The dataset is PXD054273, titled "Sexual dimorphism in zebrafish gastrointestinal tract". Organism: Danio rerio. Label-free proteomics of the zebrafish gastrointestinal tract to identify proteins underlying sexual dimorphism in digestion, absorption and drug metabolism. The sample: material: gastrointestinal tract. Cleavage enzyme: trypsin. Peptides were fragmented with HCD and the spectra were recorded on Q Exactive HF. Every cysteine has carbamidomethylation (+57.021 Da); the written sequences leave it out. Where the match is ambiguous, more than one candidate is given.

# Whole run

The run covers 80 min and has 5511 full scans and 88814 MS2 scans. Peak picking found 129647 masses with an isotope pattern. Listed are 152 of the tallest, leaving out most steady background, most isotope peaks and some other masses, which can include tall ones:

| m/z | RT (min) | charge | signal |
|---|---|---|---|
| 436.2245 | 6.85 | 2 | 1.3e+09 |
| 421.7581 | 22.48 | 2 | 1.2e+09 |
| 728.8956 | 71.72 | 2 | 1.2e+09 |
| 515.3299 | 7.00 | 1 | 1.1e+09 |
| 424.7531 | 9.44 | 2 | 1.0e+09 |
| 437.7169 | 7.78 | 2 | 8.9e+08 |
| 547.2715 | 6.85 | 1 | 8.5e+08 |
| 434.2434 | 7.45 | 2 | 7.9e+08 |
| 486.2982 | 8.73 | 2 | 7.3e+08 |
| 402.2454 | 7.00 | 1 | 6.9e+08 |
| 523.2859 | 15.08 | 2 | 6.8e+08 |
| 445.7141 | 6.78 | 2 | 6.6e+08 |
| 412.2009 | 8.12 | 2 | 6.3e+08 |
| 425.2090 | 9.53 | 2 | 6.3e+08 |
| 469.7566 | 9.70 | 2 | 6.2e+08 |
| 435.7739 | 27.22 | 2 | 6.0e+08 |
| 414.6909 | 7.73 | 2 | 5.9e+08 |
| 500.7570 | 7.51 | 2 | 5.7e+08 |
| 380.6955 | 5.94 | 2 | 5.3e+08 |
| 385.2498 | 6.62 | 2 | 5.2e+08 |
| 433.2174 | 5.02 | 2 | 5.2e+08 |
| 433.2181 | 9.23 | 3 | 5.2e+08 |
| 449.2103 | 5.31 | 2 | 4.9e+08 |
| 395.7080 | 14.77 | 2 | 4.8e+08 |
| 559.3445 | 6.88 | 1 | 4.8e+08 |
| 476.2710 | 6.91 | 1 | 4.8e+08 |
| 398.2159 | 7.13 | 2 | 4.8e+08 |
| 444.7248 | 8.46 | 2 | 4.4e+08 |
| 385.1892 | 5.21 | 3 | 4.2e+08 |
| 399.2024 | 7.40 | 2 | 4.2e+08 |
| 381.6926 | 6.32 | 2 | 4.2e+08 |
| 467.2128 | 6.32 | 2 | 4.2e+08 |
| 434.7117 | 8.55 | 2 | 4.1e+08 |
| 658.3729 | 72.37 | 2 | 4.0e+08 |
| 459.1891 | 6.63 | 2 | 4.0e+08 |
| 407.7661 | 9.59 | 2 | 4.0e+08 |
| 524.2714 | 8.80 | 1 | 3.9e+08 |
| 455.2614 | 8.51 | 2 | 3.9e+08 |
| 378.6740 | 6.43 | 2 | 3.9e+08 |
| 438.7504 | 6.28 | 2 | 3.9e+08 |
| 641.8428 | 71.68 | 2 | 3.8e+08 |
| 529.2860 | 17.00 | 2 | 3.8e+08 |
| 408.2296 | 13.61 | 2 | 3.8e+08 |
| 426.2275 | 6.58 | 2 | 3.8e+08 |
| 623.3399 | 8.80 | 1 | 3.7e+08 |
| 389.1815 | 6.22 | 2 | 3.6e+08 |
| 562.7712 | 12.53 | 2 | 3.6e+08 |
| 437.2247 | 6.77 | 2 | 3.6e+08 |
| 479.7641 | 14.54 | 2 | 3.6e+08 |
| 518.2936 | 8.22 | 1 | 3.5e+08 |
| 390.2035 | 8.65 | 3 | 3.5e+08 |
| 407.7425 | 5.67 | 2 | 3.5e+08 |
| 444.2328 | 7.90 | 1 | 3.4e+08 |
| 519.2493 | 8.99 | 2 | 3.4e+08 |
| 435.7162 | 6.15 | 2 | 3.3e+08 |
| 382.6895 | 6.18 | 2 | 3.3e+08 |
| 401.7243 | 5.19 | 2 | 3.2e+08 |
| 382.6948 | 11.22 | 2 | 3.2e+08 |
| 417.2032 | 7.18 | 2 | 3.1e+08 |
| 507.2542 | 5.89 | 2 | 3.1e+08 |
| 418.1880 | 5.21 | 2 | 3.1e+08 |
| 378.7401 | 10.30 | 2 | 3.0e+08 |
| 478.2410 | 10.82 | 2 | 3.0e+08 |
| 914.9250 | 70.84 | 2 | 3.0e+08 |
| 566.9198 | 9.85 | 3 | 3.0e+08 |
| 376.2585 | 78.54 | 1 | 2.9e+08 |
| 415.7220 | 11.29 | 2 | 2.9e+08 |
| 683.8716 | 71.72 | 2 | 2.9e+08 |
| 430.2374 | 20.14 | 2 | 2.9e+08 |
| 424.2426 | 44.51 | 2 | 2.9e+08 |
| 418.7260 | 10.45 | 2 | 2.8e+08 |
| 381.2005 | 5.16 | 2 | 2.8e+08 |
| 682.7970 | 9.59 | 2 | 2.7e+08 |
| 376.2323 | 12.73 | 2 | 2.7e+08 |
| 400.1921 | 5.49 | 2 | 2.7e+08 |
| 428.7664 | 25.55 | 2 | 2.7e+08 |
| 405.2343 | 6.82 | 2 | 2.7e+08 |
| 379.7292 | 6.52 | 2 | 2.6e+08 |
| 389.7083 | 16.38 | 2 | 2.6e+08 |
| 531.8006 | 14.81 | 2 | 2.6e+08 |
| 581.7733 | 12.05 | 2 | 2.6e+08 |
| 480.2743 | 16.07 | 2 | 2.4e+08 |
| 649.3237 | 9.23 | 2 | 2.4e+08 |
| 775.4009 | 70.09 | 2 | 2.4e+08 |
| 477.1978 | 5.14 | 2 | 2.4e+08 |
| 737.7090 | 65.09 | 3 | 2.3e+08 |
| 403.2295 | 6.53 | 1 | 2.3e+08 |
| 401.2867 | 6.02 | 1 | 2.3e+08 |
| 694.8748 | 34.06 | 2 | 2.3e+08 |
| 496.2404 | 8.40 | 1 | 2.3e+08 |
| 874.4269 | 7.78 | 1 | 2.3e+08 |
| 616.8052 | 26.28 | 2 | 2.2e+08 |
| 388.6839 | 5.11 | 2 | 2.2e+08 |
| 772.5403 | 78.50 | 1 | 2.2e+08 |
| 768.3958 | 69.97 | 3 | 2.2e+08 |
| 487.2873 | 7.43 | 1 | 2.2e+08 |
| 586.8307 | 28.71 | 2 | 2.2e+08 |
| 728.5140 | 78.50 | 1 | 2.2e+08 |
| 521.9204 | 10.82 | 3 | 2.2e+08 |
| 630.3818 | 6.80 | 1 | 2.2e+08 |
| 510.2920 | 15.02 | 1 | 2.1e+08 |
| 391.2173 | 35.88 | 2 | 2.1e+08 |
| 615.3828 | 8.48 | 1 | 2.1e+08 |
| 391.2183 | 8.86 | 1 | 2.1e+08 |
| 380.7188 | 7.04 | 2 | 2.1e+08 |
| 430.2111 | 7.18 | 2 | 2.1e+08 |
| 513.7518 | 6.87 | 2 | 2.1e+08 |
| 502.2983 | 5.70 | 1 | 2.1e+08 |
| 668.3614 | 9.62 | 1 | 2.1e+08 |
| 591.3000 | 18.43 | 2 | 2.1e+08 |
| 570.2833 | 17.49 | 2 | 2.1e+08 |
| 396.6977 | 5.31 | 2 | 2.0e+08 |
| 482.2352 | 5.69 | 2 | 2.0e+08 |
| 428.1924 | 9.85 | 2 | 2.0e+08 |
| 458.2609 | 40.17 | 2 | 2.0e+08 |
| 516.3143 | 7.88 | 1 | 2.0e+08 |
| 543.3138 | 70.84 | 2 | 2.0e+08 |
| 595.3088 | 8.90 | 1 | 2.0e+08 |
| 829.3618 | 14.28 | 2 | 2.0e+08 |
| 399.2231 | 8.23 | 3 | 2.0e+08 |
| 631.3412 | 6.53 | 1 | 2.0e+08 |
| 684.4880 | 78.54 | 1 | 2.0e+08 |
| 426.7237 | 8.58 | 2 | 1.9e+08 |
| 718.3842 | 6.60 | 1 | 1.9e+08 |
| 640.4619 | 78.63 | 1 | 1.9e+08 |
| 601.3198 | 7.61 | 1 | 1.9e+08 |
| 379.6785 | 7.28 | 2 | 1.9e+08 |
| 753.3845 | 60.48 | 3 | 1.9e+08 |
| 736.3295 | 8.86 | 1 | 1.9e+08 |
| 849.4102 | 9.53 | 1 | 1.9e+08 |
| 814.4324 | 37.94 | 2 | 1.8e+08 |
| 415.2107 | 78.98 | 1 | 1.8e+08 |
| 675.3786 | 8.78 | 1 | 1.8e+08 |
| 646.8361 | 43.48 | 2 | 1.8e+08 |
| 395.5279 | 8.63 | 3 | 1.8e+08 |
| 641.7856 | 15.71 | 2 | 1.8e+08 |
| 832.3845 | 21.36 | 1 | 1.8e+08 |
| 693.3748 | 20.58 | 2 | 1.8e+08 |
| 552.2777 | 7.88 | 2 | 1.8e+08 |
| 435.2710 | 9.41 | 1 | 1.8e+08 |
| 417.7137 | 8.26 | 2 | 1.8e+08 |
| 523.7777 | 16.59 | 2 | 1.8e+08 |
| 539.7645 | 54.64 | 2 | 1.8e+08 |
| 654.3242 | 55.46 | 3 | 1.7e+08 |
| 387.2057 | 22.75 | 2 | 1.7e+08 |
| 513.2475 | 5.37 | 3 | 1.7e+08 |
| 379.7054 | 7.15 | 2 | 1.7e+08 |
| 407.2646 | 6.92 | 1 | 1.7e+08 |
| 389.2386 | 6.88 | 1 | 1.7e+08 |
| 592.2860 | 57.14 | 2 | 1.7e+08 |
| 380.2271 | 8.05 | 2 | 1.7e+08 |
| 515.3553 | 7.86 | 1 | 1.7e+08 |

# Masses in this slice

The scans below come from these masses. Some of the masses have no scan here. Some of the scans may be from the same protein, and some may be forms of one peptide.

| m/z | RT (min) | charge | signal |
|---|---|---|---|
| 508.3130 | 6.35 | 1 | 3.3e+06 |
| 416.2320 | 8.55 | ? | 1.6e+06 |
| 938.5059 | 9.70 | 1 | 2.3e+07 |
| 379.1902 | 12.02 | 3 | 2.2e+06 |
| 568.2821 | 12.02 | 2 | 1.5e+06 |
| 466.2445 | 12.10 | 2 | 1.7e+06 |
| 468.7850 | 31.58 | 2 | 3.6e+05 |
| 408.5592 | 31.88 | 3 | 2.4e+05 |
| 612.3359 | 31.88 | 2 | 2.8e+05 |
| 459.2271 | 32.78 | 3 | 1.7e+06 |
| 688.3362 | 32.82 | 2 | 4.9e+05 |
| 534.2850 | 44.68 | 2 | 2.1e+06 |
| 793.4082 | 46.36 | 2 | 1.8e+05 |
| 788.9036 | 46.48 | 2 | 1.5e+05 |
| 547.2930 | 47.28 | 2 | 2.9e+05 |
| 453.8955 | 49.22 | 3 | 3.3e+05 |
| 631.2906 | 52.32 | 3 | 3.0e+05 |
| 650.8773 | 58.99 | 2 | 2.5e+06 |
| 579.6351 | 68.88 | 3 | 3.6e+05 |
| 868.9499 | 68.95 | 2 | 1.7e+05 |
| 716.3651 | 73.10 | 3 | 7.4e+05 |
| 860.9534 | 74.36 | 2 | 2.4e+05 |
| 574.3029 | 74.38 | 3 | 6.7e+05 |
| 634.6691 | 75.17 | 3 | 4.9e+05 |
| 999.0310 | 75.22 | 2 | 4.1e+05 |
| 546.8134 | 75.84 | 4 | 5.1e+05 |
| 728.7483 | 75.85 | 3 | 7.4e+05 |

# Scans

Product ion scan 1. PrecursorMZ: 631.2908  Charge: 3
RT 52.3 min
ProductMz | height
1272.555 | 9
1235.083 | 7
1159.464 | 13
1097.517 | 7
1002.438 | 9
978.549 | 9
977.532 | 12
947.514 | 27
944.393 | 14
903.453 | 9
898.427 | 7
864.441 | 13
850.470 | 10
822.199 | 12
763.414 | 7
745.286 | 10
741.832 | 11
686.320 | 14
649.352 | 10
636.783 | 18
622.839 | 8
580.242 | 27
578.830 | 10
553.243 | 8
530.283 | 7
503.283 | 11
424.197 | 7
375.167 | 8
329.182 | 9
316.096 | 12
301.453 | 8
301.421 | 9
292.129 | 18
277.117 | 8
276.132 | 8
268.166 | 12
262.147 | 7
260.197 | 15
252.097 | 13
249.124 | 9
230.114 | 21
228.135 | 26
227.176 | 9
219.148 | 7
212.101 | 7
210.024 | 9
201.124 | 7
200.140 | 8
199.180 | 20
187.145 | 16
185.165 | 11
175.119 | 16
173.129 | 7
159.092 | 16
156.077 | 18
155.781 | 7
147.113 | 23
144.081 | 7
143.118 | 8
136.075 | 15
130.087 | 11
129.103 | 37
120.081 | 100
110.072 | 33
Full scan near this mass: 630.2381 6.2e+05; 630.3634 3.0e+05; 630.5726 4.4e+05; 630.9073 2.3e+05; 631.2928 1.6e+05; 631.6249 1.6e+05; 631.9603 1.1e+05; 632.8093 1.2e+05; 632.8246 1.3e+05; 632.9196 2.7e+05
Assigned peaks: 156.077 y1 +H | 745.286 y6 | 944.393 y8 +AQ | 1159.464 y10 +SQ | 580.242 y10²⁺ | 1272.555 y11 +L | 636.783 y11²⁺ | 686.320 y12²⁺ +V | 292.129 b3 +SGF | 252.097 y4-H2O²⁺ | 741.832 y13-NH3²⁺ | 375.167 b4-H2O | 329.182 internal TQV | 110.072 Imm-H | 120.081 Imm-F | 136.075 Imm-Y
Best match: SGFTQVLSQAQSHDYSH (confidence 0.90)
Source protein: N-acetyl-D-glucosamine kinase (nagk, A0A0R4IUJ5)

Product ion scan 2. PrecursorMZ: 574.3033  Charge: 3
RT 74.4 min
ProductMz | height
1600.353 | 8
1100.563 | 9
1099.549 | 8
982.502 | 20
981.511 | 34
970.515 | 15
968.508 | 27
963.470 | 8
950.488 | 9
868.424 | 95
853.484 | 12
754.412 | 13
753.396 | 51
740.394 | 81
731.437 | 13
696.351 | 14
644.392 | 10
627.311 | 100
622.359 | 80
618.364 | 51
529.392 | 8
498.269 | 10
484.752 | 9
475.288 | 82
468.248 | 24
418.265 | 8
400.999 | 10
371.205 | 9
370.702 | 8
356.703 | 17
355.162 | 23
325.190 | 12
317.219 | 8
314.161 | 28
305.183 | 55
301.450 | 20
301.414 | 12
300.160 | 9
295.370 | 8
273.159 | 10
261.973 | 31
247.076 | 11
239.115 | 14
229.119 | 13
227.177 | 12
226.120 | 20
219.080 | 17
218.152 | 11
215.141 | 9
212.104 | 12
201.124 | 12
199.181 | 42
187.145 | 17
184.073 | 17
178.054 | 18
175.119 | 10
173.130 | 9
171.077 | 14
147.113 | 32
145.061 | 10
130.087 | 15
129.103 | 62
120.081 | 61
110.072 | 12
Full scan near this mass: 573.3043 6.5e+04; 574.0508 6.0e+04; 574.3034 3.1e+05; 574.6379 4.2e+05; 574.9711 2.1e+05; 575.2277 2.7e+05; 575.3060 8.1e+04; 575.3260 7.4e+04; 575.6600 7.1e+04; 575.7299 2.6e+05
Assigned peaks: 147.113 y1 +K | 218.152 y2 +A | 305.183 y3 +S | 418.265 y4 +I | 475.288 y5 +G | 622.359 y6 +F | 753.396 y7 +M | 868.424 y8 +D | 981.511 y9 +L | 145.061 b2 +SG | 273.159 b3 +K | 498.269 b5 +PQ | 627.311 b6 +E | 314.161 b6²⁺ | 740.394 b7 +L | 370.702 b7²⁺ | 853.484 b8 +L | 968.508 b9 +D | 484.752 b9²⁺ | 1099.549 b10 +M | 129.103 y1-H2O | 130.087 y1-NH3 | 201.124 y2-NH3 | 950.488 b9-H2O | 199.181 internal LL-CO | 219.080 internal DM-CO | 226.120 internal PQ | 227.177 internal LL | 229.119 internal LD | 247.076 internal DM | 355.162 internal PQE | 468.248 internal PQEL | 120.081 Imm-F
Best match: SGKPQELLDMFGISAK (confidence 0.99)
Source protein: transketolase (tktb, Q6PHI8)

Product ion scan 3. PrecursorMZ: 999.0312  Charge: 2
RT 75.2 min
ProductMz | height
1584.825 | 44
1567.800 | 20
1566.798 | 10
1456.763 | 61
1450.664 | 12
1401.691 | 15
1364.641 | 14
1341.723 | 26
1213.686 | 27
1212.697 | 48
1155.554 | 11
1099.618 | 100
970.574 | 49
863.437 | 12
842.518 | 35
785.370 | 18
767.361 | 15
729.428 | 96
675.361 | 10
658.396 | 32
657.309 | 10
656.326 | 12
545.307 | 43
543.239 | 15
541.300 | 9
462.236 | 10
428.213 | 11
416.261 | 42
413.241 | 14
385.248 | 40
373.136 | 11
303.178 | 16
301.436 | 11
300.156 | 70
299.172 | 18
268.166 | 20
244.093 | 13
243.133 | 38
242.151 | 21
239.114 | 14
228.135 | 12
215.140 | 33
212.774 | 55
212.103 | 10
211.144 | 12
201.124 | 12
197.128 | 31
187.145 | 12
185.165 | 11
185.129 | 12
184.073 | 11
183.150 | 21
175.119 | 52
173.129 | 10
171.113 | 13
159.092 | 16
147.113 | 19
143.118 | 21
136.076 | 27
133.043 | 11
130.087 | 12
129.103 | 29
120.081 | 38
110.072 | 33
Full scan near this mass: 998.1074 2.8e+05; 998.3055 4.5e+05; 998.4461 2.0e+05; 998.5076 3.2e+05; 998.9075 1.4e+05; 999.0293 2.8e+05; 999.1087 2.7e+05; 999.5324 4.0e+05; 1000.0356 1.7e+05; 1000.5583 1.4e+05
Assigned peaks: 175.119 y1 +R | 303.178 y2 +Q | 416.261 y3 +L | 545.307 y4 +E | 658.396 y5 +L | 729.428 y6 +A | 842.518 y7 +I | 970.574 y8 +Q | 1099.618 y9 +E | 1212.697 y10 +I | 1456.763 y12 +DE | 1584.825 y13 +Q | 243.133 b2 +LE | 300.156 b3 +G | 413.241 b4 +I | 541.300 b5 +Q | 656.326 b6 +D | 785.370 b7 +E | 1155.554 b10 +IEQ | 1567.800 y13-NH3 | 767.361 b7-H2O | 215.140 a2 | 385.248 a4 | 143.118 internal GI-CO | 171.113 internal GI | 185.129 internal IA | 242.151 internal IQ | 244.093 internal QD | 299.172 internal GIQ | 373.136 internal QDE | 428.213 internal EGIQ
Best match: LEGIQDEIEQIALELQR (confidence 0.99)
Source protein: Rapunzel 5 (rpz5, A8KB57)

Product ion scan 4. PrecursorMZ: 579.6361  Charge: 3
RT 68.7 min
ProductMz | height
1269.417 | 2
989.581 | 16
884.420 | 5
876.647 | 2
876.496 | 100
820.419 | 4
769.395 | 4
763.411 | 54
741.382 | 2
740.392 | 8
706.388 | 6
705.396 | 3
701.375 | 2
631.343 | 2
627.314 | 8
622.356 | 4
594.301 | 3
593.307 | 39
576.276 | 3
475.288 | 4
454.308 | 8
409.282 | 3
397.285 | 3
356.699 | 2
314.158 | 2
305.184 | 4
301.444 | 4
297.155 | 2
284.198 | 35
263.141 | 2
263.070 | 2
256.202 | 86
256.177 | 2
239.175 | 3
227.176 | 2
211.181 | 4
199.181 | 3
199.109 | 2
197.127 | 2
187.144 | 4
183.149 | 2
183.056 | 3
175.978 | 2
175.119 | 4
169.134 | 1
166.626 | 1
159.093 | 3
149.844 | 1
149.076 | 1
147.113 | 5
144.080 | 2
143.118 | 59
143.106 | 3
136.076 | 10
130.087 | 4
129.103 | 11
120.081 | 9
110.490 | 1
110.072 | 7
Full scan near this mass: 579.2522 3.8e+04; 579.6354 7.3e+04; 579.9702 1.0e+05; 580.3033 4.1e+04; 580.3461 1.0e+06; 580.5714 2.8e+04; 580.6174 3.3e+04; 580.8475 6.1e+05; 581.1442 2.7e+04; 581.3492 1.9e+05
Against scan 2, this peptide measures about 16.00 Da heavier. Shared peaks include scan 2's b6, b6²⁺, b7, y1, y3, y5 and y6. Shifted by that mass: scan 2's y7 to 769.395, y8 to 884.420.
Assigned peaks: 147.113 y1 +K | 305.184 y3 +SA | 475.288 y5 +GI | 622.356 y6 +F | 769.395 y7 +M[Oxidation] | 884.420 y8 +D | 627.314 b6 | 314.158 b6²⁺ | 740.392 b7 +L | 129.103 y1-H2O | 130.087 y1-NH3 | 705.396 y7-CH4SO | 820.419 y8-CH4SO | 120.081 Imm-F
Best match: SGKPQELLDM[Oxidation]FGISAK (confidence 0.90)
Source protein: transketolase (tktb, Q6PHI8)

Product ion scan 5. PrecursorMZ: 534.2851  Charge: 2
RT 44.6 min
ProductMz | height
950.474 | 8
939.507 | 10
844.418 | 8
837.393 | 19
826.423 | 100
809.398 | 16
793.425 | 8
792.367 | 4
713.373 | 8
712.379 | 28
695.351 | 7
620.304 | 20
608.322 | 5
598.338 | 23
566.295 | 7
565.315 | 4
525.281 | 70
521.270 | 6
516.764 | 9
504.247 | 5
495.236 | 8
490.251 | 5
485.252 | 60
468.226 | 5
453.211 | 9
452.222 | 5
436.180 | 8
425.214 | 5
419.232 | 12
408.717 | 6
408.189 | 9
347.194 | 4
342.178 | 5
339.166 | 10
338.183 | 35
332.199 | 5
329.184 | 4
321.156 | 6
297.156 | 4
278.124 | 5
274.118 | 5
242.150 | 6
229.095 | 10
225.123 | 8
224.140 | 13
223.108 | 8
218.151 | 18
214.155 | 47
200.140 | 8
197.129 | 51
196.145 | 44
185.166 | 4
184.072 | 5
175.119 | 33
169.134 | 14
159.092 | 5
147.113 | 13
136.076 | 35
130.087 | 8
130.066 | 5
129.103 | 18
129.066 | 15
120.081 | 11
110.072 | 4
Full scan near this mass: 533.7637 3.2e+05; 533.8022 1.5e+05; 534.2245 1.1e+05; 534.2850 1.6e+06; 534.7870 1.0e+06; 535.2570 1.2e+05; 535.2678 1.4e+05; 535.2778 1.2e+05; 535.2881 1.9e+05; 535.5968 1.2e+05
Assigned peaks: 175.119 y1 +R | 338.183 y2 +Y | 485.252 y3 +F | 598.338 y4 +I | 712.379 y5 +N | 826.423 y6 +N | 939.507 y7 +I | 242.150 b2 +QI | 321.156 y2-NH3 | 468.226 y3-NH3 | 695.351 y5-NH3 | 809.398 y6-NH3 | 224.140 b2-H2O | 225.123 b2-NH3 | 339.166 b3-NH3 | 452.222 b4-H2O | 453.211 b4-NH3 | 565.315 b5-H2O | 566.295 b5-NH3 | 214.155 a2 | 525.281 precursor-H2O²⁺ | 229.095 internal NN | 342.178 internal INN | 120.081 Imm-F | 136.076 Imm-Y
Best match: QINNIFYR (confidence 0.99)
Source protein: Serine/threonine protein phosphatase 2A regulatory subunit (ppp2r5d, Q6NWX4)

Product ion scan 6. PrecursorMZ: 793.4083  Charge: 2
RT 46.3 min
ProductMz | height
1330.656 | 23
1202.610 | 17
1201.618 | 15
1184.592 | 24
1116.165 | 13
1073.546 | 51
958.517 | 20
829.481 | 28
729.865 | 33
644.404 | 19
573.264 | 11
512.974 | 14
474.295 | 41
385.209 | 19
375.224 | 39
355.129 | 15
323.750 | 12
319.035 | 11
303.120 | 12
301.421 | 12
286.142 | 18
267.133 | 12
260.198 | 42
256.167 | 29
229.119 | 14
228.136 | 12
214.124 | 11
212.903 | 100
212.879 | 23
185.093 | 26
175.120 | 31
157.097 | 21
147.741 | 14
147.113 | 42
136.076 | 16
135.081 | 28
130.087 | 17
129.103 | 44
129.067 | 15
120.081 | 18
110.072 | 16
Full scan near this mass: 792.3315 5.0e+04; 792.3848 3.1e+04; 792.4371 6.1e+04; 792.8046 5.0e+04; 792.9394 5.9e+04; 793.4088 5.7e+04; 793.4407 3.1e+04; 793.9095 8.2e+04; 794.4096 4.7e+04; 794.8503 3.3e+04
Assigned peaks: 147.113 y1 +K | 260.198 y2 +L | 375.224 y3 +D | 474.295 y4 +V | 644.404 y6 +GI | 829.481 y8 +GQ | 958.517 y9 +E | 1073.546 y10 +D | 1201.618 y11 +Q | 1330.656 y12 +E | 157.097 b2 +VG | 256.167 b3 +V | 385.209 b4 +E | 130.087 y1-NH3 | 1184.592 y11-NH3 | 129.103 a2 | 229.119 internal VE | 286.142 internal GVE
Best match: VGVEQDEGQGIVDLK (confidence 0.99)
Source protein: Fumarylacetoacetate hydrolase domain-containing protein 2A isoform X1 (fahd2a, A0A8M9QDP1)

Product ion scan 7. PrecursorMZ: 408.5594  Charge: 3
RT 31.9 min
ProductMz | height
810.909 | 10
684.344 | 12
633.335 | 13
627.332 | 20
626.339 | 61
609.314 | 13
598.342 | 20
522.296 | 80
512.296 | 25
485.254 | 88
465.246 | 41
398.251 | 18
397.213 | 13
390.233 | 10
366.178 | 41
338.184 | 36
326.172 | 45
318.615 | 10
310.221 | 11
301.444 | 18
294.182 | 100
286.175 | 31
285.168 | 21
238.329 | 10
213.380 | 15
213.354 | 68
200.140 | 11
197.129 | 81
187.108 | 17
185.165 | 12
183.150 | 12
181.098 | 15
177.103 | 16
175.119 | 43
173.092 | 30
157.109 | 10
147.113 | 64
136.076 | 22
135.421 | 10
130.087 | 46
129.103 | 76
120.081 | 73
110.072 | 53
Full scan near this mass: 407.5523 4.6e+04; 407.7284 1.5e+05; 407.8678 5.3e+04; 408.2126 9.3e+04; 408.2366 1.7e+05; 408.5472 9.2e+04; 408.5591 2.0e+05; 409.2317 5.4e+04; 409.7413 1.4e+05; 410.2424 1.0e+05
Relative to scan 5, the neutral mass is about 156.10 Da heavier. Shared peaks include scan 5's y1, y2, y3 and y4. Shifted by that mass: that scan's b2 to 398.251 (b3 here).
Assigned peaks: 175.119 y1 +R | 338.184 y2 +Y | 485.254 y3 +F | 598.342 y4 +I | 285.168 b2 +RQ | 398.251 b3 +I | 512.296 b4 +N | 626.339 b5 +N | 157.109 y1-H2O | 609.314 b5-NH3 | 120.081 Imm-F | 136.076 Imm-Y
Best match: RQINNIFYR (confidence 0.99)
Source protein: Serine/threonine protein phosphatase 2A regulatory subunit (ppp2r5d, Q6NWX4)

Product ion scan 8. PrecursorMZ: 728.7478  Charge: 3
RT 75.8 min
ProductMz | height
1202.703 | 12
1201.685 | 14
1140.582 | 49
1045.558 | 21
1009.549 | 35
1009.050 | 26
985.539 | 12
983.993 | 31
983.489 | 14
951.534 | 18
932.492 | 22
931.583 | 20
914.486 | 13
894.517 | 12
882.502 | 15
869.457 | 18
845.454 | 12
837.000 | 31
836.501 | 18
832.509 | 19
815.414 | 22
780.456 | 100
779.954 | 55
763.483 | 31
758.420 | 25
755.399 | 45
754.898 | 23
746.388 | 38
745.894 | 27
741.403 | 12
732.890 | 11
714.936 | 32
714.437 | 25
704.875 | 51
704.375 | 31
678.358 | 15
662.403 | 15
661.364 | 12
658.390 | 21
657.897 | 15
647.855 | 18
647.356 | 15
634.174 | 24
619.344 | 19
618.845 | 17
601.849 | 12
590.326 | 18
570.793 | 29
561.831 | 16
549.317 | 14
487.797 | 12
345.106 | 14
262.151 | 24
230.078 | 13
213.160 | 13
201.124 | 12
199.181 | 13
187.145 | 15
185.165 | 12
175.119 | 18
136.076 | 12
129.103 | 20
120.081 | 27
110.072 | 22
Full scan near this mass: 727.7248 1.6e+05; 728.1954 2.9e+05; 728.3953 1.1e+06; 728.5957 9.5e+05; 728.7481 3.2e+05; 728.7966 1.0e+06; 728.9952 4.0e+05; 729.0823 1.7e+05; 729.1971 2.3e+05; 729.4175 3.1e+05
Assigned peaks: 175.119 y1 +R | 678.358 y5 | 815.414 y6 +H | 914.486 y7 +V | 1140.582 y9 +PE | 570.793 y9²⁺ | 213.160 b2 +VL | 549.317 b5 +AQH | 662.403 b6 +I | 832.509 b8 +VA | 931.583 b9 +V | 185.165 a2 | 110.072 Imm-H | 120.081 Imm-F
Best match: VLAQHIVAVLPEVHQDLFR (confidence 0.99)
Source protein: N-acetyl-D-glucosamine kinase (nagk, A0A0R4IUJ5)

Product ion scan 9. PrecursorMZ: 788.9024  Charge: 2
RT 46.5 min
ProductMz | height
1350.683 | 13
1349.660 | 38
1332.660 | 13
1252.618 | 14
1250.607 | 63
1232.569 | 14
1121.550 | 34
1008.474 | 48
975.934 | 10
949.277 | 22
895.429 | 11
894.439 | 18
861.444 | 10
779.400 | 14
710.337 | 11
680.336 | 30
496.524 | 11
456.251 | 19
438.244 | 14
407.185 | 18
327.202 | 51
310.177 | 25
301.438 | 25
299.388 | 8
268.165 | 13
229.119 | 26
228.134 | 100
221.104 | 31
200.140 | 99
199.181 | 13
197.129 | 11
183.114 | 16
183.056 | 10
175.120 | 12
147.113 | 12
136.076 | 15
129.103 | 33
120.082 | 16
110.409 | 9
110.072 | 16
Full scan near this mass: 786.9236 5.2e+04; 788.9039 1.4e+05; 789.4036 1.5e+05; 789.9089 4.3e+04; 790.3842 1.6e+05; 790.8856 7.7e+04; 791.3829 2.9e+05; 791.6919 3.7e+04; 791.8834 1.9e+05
Assigned peaks: 147.113 y1 +K | 310.177 y2 +Y | 680.336 y5 +NQQ | 779.400 y6 +V | 894.439 y7 +D | 1008.474 y8 +N | 1121.550 y9 +L | 1250.607 y10 +E | 1349.660 y11 +V | 228.134 b2 +NL | 327.202 b3 +V | 456.251 b4 +E | 129.103 y1-H2O | 1232.569 y10-H2O | 1332.660 y11-NH3 | 200.140 a2 | 229.119 internal VE | 136.076 Imm-Y
Best match: NLVELNDVNQQYK (confidence 0.99)
Source protein: Coiled-coil domain-containing protein 134 (ccdc134, A0A0G2KTT4)

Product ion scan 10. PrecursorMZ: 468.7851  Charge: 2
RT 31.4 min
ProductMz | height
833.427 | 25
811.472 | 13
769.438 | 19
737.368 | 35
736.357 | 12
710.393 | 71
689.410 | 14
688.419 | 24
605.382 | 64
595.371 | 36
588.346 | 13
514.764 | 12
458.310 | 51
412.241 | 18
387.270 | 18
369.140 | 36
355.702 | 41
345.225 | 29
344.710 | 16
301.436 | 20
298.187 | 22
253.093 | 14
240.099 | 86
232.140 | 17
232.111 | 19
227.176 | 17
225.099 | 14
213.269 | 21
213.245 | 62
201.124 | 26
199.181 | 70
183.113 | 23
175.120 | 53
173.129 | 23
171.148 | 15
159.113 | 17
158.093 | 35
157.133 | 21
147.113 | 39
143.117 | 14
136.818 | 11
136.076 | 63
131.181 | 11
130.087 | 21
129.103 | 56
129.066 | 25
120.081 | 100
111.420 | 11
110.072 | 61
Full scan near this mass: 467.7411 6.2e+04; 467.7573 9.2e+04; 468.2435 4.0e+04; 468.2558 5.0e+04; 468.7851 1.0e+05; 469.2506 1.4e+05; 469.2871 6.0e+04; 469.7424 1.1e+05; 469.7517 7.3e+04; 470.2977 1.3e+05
Assigned peaks: 175.120 y1 +R | 232.140 y2 +G | 345.225 y3 +L | 458.310 y4 +I | 595.371 y5 +H | 298.187 y5²⁺ | 710.393 y6 +D | 355.702 y6²⁺ | 412.241 y7²⁺ +I | 227.176 b2 +LI | 158.093 y1-NH3 | 199.181 a2 | 110.072 Imm-H
Best match: LIDHILGR (confidence 0.99)
Source protein: C-C motif chemokine 19b precursor (ccl19b, A0A8M1P631)

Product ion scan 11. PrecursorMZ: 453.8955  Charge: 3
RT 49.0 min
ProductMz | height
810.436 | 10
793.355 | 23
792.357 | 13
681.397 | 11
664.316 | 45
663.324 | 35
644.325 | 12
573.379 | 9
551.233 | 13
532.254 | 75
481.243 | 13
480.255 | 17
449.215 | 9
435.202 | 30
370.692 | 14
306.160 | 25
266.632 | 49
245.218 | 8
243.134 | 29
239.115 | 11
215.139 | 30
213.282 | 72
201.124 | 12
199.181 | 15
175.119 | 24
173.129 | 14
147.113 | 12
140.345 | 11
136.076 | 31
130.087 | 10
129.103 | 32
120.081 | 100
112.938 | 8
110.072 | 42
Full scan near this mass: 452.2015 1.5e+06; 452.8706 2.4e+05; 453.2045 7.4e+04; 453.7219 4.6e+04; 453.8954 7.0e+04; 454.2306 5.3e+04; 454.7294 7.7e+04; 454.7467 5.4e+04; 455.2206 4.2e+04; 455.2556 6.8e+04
Assigned peaks: 175.119 y1 +R | 306.160 y2 +M | 435.202 y3 +E | 532.254 y4 +P | 266.632 y4²⁺ | 215.139 b2 +LT | 481.243 b4 +HE | 173.129 internal LS-CO | 201.124 internal LS | 239.115 internal TH | 243.134 internal EL | 110.072 Imm-H | 120.081 Imm-F
Best match: LTHELSFPEMR (confidence 0.99)
Source protein: Cytochrome c oxidase subunit 4 (cox4i1l, F1R6I1)

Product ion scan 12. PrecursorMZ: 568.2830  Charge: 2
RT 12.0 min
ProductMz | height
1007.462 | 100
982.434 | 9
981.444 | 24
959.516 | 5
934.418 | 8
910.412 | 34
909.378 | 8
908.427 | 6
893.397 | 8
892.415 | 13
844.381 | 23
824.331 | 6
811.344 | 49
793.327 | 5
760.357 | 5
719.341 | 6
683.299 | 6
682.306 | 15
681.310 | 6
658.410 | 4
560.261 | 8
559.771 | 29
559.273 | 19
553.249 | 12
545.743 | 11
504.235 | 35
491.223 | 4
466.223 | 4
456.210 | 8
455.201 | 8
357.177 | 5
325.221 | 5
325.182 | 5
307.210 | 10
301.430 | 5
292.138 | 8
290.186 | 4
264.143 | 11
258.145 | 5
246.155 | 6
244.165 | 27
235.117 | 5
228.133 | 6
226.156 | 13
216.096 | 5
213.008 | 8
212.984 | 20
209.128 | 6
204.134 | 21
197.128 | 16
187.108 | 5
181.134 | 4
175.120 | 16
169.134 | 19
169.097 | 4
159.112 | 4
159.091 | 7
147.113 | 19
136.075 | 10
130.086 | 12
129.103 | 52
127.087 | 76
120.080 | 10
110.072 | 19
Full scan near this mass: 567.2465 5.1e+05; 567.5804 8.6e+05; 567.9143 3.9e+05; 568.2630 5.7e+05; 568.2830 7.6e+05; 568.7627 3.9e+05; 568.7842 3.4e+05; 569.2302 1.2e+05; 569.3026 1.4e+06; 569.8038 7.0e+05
Assigned peaks: 175.120 y1 +R | 246.155 y2 +A | 553.249 y4 +FC | 682.306 y5 +E | 811.344 y6 +E | 910.412 y7 +V | 1007.462 y8 +P | 504.235 y8²⁺ | 226.156 b2 +KP | 325.221 b3 +V | 793.327 y6-H2O | 892.415 y7-H2O | 893.397 y7-NH3 | 209.128 b2-NH3 | 307.210 b3-H2O | 357.177 b6-NH3²⁺ | 559.273 precursor-H2O²⁺ | 559.771 precursor-NH3²⁺ | 169.134 internal PV-CO | 197.128 internal PV | 120.080 Imm-F
Best match: KPVEEFCAR (confidence 0.99)
Source protein: Rapunzel 5 (rpz5, A8KB57)

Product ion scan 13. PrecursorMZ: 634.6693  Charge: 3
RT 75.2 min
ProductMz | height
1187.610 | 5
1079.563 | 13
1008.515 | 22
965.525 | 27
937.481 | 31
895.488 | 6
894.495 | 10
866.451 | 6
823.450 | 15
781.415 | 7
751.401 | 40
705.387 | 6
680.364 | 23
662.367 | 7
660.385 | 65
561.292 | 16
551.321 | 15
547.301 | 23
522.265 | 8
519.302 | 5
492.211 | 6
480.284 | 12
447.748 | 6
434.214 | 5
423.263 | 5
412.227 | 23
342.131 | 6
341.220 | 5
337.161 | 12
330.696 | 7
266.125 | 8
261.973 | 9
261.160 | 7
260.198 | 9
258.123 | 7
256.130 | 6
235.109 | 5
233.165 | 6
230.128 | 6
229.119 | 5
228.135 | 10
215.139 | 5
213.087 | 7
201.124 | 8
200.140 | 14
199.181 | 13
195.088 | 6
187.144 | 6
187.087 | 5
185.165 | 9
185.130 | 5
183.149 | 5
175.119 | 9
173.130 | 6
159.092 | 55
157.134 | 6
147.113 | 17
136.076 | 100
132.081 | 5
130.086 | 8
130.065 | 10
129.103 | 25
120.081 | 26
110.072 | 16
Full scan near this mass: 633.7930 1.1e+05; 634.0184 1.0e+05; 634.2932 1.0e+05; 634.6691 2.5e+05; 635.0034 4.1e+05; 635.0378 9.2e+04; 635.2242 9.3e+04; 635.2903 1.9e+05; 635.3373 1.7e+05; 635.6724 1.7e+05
Assigned peaks: 147.113 y1 +K | 260.198 y2 +I | 423.263 y3 +Y | 480.284 y4 +G | 551.321 y5 +A | 680.364 y6 +E | 751.401 y7 +A | 937.481 y8 +W | 1008.515 y9 +A | 1079.563 y10 +A | 195.088 b2 +GH | 266.125 b3 +A | 337.161 b4 +A | 434.214 b5 +P | 547.301 b6 +I | 660.385 b7 +L | 330.696 b7²⁺ | 823.450 b8 +Y | 412.227 b8²⁺ | 894.495 b9 +A | 447.748 b9²⁺ | 965.525 b10 +A | 129.103 y1-H2O | 130.086 y1-NH3 | 519.302 a6 | 230.128 internal AW-CO | 235.109 internal YA | 258.123 internal AW | 110.072 Imm-H | 136.076 Imm-Y | 159.092 Imm-W
Best match: GHAAPILYAAWAEAGYIK (confidence 0.99)
Source protein: transketolase (tktb, Q6PHI8)

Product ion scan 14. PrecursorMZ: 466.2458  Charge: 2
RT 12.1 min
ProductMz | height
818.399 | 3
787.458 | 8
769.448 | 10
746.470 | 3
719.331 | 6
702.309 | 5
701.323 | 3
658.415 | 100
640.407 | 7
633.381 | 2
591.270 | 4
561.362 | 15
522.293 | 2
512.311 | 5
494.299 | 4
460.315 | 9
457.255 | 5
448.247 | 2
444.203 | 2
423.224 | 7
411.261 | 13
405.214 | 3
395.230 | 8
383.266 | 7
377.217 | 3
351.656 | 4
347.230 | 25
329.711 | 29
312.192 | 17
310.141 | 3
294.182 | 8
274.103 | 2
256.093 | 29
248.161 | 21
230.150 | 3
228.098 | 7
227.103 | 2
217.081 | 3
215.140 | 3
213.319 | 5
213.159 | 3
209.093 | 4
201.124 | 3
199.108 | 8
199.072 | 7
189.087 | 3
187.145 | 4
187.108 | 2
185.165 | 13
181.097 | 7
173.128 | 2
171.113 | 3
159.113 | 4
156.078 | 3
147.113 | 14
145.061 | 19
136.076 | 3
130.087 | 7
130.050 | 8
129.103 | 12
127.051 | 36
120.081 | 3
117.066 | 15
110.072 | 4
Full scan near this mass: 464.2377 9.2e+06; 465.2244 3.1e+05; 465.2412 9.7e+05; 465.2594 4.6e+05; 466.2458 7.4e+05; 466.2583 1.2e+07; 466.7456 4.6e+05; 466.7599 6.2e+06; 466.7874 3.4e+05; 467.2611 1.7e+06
Assigned peaks: 147.113 y1 +K | 444.203 y3 +CH | 591.270 y4 +F | 719.331 y5 +Q | 818.399 y6 +V | 213.159 b2 +LV | 129.103 y1-H2O | 130.087 y1-NH3 | 702.309 y5-NH3 | 351.656 y5-NH3²⁺ | 185.165 a2 | 110.072 Imm-H | 120.081 Imm-F
Best match: LVQFCHK (confidence 0.90)
Source protein: Fumarylacetoacetate hydrolase domain-containing protein 2A isoform X1 (fahd2a, A0A8M9QDP1)
Looks chimeric with: GSEPTIVTK, 2+, precursor 466.26. Ions: 145.061 b2 | 248.161 y2 | 274.103 b3 | 347.230 y3 | 460.315 y4 | 561.362 y5 | 658.415 y6 | 787.458 y7

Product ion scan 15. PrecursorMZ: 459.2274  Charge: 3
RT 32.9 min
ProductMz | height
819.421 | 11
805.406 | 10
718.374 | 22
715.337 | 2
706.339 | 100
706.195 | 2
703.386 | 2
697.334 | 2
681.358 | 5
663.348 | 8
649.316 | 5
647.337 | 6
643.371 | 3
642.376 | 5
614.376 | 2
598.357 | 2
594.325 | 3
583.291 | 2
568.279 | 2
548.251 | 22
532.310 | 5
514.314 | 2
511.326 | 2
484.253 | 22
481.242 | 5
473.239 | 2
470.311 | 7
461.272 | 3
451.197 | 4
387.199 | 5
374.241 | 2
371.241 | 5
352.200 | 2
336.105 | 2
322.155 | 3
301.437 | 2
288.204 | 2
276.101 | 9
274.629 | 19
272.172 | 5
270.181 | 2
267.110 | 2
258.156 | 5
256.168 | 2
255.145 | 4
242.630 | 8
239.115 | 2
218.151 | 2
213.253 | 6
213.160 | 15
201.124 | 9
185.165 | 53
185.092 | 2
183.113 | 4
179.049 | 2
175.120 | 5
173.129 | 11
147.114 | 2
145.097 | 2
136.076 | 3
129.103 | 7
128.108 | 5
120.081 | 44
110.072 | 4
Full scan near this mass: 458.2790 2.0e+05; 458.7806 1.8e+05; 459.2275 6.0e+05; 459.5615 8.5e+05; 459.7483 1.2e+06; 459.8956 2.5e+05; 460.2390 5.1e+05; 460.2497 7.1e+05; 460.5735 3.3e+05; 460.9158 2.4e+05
Against scan 11, the neutral mass is about 16.00 Da heavier. Shared peaks include scan 11's b4 and y1. Moved by the same mass, divided by the ion's charge: that scan's y2 to 322.155, y3 to 451.197, y4 to 548.251, y4²⁺ to 274.629.
Assigned peaks: 175.120 y1 +R | 322.155 y2 +M[Oxidation] | 451.197 y3 +E | 548.251 y4 +P | 274.629 y4²⁺ | 352.200 b3 +LTH | 481.242 b4 +E | 594.325 b5 +L | 681.358 b6 +S | 258.156 y2-CH4SO | 387.199 y3-CH4SO | 484.253 y4-CH4SO | 242.630 y4-CH4SO²⁺ | 663.348 b6-H2O | 110.072 Imm-H | 120.081 Imm-F
Best match: LTHELSFPEM[Oxidation]R (confidence 0.99)
Source protein: Cytochrome c oxidase subunit 4 (cox4i1l, F1R6I1)

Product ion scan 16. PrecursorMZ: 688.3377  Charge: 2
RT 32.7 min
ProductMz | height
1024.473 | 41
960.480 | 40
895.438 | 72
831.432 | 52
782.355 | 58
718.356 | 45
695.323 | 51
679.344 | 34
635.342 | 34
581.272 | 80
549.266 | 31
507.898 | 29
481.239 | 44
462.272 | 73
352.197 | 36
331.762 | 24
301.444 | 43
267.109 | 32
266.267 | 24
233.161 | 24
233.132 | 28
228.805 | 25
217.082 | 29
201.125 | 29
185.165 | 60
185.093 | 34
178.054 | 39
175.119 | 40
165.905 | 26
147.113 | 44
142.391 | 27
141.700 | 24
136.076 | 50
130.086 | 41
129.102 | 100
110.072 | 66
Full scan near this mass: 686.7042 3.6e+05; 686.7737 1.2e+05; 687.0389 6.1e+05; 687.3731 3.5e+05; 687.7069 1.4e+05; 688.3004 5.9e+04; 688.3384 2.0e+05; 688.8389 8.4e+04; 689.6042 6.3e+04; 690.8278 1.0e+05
The same neutral mass as scan 15, in a different charge state and at about the same time. The peaks in common include that scan's b3, b4 and y1.
Assigned peaks: 175.119 y1 +R | 695.323 y5 | 782.355 y6 +S | 895.438 y7 +L | 1024.473 y8 +E | 581.272 y9²⁺ +H | 352.197 b3 +LTH | 481.239 b4 +E | 718.356 y6-CH4SO | 831.432 y7-CH4SO | 960.480 y8-CH4SO | 679.344 precursor-H2O²⁺ | 110.072 Imm-H
Best match: LTHELSFPEM[Oxidation]R (confidence 0.99)
Source protein: Cytochrome c oxidase subunit 4 (cox4i1l, F1R6I1)

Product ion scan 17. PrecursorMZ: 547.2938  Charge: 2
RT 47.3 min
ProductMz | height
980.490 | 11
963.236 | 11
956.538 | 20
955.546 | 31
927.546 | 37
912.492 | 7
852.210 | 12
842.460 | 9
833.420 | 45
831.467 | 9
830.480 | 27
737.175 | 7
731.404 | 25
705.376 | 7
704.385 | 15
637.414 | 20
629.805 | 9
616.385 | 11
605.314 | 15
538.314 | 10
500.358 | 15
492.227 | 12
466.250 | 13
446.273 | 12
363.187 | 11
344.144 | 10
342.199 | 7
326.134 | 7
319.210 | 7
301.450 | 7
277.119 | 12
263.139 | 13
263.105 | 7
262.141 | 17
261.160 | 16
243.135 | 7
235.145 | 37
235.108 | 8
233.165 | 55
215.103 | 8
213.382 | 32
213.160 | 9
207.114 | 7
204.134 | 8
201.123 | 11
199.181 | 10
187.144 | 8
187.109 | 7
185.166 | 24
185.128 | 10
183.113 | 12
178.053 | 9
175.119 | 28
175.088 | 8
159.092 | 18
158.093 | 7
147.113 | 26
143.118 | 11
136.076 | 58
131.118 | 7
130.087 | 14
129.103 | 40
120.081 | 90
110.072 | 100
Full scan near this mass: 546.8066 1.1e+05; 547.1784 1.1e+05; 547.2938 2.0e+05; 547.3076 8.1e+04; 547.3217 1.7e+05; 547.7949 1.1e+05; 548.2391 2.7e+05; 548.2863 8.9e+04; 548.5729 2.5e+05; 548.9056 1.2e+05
Assigned peaks: 147.113 y1 +K | 262.141 y2 +D | 363.187 y3 +T | 492.227 y4 +E | 605.314 y5 +I | 704.385 y6 +V | 833.420 y7 +E | 980.490 y8 +F | 261.160 b2 +LF | 731.404 b6 | 129.103 y1-H2O | 130.087 y1-NH3 | 233.165 a2 | 120.081 Imm-F
Best match: LFEVIETDK (confidence 0.99)
Source protein: MAP/microtubule affinity-regulating kinase 3 (mark3b, A0A8M3AL25)

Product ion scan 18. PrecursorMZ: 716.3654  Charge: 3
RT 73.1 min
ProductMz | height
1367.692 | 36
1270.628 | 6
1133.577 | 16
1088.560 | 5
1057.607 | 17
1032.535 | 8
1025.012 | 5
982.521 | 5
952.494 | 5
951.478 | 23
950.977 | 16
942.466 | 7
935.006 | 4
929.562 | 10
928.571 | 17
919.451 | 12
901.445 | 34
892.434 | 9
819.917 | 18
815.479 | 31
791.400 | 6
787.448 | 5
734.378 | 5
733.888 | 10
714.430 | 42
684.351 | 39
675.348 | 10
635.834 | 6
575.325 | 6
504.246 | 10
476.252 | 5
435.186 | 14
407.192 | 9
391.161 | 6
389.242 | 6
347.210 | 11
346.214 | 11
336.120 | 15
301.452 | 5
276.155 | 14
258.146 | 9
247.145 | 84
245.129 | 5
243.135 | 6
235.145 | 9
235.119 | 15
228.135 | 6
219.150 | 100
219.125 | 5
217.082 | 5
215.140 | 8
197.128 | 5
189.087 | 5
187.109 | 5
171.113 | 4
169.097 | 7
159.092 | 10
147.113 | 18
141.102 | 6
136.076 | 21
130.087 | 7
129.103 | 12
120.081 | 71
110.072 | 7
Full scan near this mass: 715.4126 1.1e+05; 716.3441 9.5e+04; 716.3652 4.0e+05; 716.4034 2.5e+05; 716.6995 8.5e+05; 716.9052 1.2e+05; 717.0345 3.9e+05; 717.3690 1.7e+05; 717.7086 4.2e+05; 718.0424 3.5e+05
Assigned peaks: 147.113 y1 +K | 276.155 y2 +E | 389.242 y3 +I | 575.325 y4 +W | 919.451 y7 +SQE | 1032.535 y8 +L | 1133.577 y9 +T | 1270.628 y10 +H | 635.834 y10²⁺ | 1367.692 y11 +P | 684.351 y11²⁺ | 733.888 y12²⁺ +V | 791.400 y13²⁺ +D | 819.917 y14²⁺ +G | 901.445 y15²⁺ +Y | 950.977 y16²⁺ +V | 247.145 b2 +VF | 346.214 b3 +V | 129.103 y1-H2O | 130.087 y1-NH3 | 258.146 y2-H2O | 675.348 y11-H2O²⁺ | 892.434 y15-H2O²⁺ | 942.466 y16-NH3²⁺ | 219.150 a2 | 197.128 internal VP | 215.140 internal TL | 235.119 internal PH | 243.135 internal IE | 336.120 internal YGD | 435.186 internal VYGD | 110.072 Imm-H | 120.081 Imm-F | 136.076 Imm-Y | 159.092 Imm-W | 951.478 y16²⁺ 13C
Best match: VFVYGDVPHTLSQEWIEK (confidence 0.99)
Source protein: Cytochrome c oxidase subunit 4 (cox4i1l, F1R6I1)

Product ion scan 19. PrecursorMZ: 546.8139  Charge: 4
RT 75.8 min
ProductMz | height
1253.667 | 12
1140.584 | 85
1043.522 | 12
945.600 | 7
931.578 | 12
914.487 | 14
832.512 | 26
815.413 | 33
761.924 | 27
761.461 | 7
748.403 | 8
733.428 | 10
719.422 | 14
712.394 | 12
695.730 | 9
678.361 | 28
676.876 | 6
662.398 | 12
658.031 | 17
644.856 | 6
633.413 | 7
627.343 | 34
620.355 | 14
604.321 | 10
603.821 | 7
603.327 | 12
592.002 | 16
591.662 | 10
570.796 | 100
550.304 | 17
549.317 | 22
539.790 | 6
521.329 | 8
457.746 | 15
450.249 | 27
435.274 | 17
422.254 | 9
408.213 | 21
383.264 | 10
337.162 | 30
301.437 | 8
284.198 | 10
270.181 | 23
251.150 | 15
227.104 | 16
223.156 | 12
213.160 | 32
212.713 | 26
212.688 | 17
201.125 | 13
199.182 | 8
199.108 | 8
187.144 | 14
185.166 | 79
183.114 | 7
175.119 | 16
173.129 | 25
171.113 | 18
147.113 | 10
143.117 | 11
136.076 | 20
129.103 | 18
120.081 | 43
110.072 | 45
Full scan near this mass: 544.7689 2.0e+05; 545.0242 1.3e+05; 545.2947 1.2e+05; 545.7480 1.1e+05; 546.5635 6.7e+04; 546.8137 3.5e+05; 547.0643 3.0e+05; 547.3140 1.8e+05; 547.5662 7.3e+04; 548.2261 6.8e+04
The same neutral mass as scan 8, in a different charge state and at about the same time. Shared peaks include that scan's b8, b9, y1, y5, y6, y7, y9 and y9²⁺.
Assigned peaks: 175.119 y1 +R | 435.274 y3 +LF | 550.304 y4 +D | 678.361 y5 +Q | 815.413 y6 +H | 408.213 y6²⁺ | 914.487 y7 +V | 457.746 y7²⁺ | 1043.522 y8 +E | 1140.584 y9 +P | 570.796 y9²⁺ | 1253.667 y10 +L | 627.343 y10²⁺ | 676.876 y11²⁺ +V | 712.394 y12²⁺ +A | 761.924 y13²⁺ +V | 591.662 y15³⁺ +HI | 658.031 y17³⁺ +AQ | 695.730 y18³⁺ +L | 213.160 b2 +VL | 284.198 b3 +A | 549.317 b5 +QH | 662.398 b6 +I | 761.461 b7 +V | 832.512 b8 +A | 931.578 b9 +V | 185.166 a2 | 143.117 internal VA-CO | 171.113 internal VA | 199.108 internal PE-CO | 223.156 internal HI-CO | 227.104 internal PE | 251.150 internal HI | 270.181 internal VAV | 337.162 internal AQH | 383.264 internal IVAV | 450.249 internal LAQH | 110.072 Imm-H | 120.081 Imm-F
Best match: VLAQHIVAVLPEVHQDLFR (confidence 0.99)
Source protein: N-acetyl-D-glucosamine kinase (nagk, A0A0R4IUJ5)

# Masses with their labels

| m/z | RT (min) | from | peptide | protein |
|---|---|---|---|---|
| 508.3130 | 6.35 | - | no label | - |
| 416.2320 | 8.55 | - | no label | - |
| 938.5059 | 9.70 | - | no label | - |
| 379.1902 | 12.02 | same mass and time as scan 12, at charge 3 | KPVEEFCAR | rpz5 |
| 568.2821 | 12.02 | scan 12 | KPVEEFCAR | rpz5 |
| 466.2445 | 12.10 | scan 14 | LVQFCHK | fahd2a |
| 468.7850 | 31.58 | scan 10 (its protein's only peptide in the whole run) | LIDHILGR | ccl19b (rests on one peptide) |
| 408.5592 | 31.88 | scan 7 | RQINNIFYR | ppp2r5d |
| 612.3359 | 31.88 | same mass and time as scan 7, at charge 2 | RQINNIFYR | ppp2r5d |
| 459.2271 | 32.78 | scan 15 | LTHELSFPEM[Oxidation]R | cox4i1l |
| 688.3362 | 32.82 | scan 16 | LTHELSFPEM[Oxidation]R | cox4i1l |
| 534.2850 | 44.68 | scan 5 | QINNIFYR | ppp2r5d |
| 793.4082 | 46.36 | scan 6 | VGVEQDEGQGIVDLK | fahd2a |
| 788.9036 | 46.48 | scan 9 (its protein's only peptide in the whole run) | NLVELNDVNQQYK | ccdc134 (rests on one peptide) |
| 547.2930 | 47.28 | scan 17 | LFEVIETDK | mark3b |
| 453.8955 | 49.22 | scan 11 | LTHELSFPEMR | cox4i1l |
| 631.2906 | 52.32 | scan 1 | SGFTQVLSQAQSHDYSH | nagk |
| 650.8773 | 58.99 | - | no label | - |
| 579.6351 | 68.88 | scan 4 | SGKPQELLDM[Oxidation]FGISAK | tktb |
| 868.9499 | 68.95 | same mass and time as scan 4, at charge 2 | SGKPQELLDM[Oxidation]FGISAK | tktb |
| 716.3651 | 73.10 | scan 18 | VFVYGDVPHTLSQEWIEK | cox4i1l |
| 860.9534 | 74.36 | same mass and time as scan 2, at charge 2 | SGKPQELLDMFGISAK | tktb |
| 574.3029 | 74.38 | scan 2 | SGKPQELLDMFGISAK | tktb |
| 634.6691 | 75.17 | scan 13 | GHAAPILYAAWAEAGYIK | tktb |
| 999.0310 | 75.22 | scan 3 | LEGIQDEIEQIALELQR | rpz5 |
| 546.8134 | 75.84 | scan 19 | VLAQHIVAVLPEVHQDLFR | nagk |
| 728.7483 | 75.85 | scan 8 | VLAQHIVAVLPEVHQDLFR | nagk |

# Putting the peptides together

- Scans 1, 8 and 19: 2 peptides of N-acetyl-D-glucosamine kinase (nagk, A0A0R4IUJ5). These scans cover residues 241-259 and 281-297 of its 344 residues.
- Scans 2, 4 and 13: 2 peptides of transketolase (tktb, Q6PHI8). These scans cover residues 75-92 and 598-613 of its 625 residues.
- Scans 3 and 12: 2 peptides of Rapunzel 5 (rpz5, A8KB57). These scans cover residues 73-89 and 171-179 of its 393 residues.
- Scans 5 and 7: 2 peptides of Serine/threonine protein phosphatase 2A regulatory subunit (ppp2r5d, Q6NWX4). These scans cover residues 265-273 of its 601 residues.
- Scans 6 and 14: 2 peptides of Fumarylacetoacetate hydrolase domain-containing protein 2A isoform X1 (fahd2a, A0A8M9QDP1). These scans cover residues 33-39 and 47-61 of its 346 residues.
- Scans 11, 15, 16 and 18: 2 peptides of Cytochrome c oxidase subunit 4 (cox4i1l, F1R6I1). These scans cover residues 89-99 and 128-145 of its 173 residues.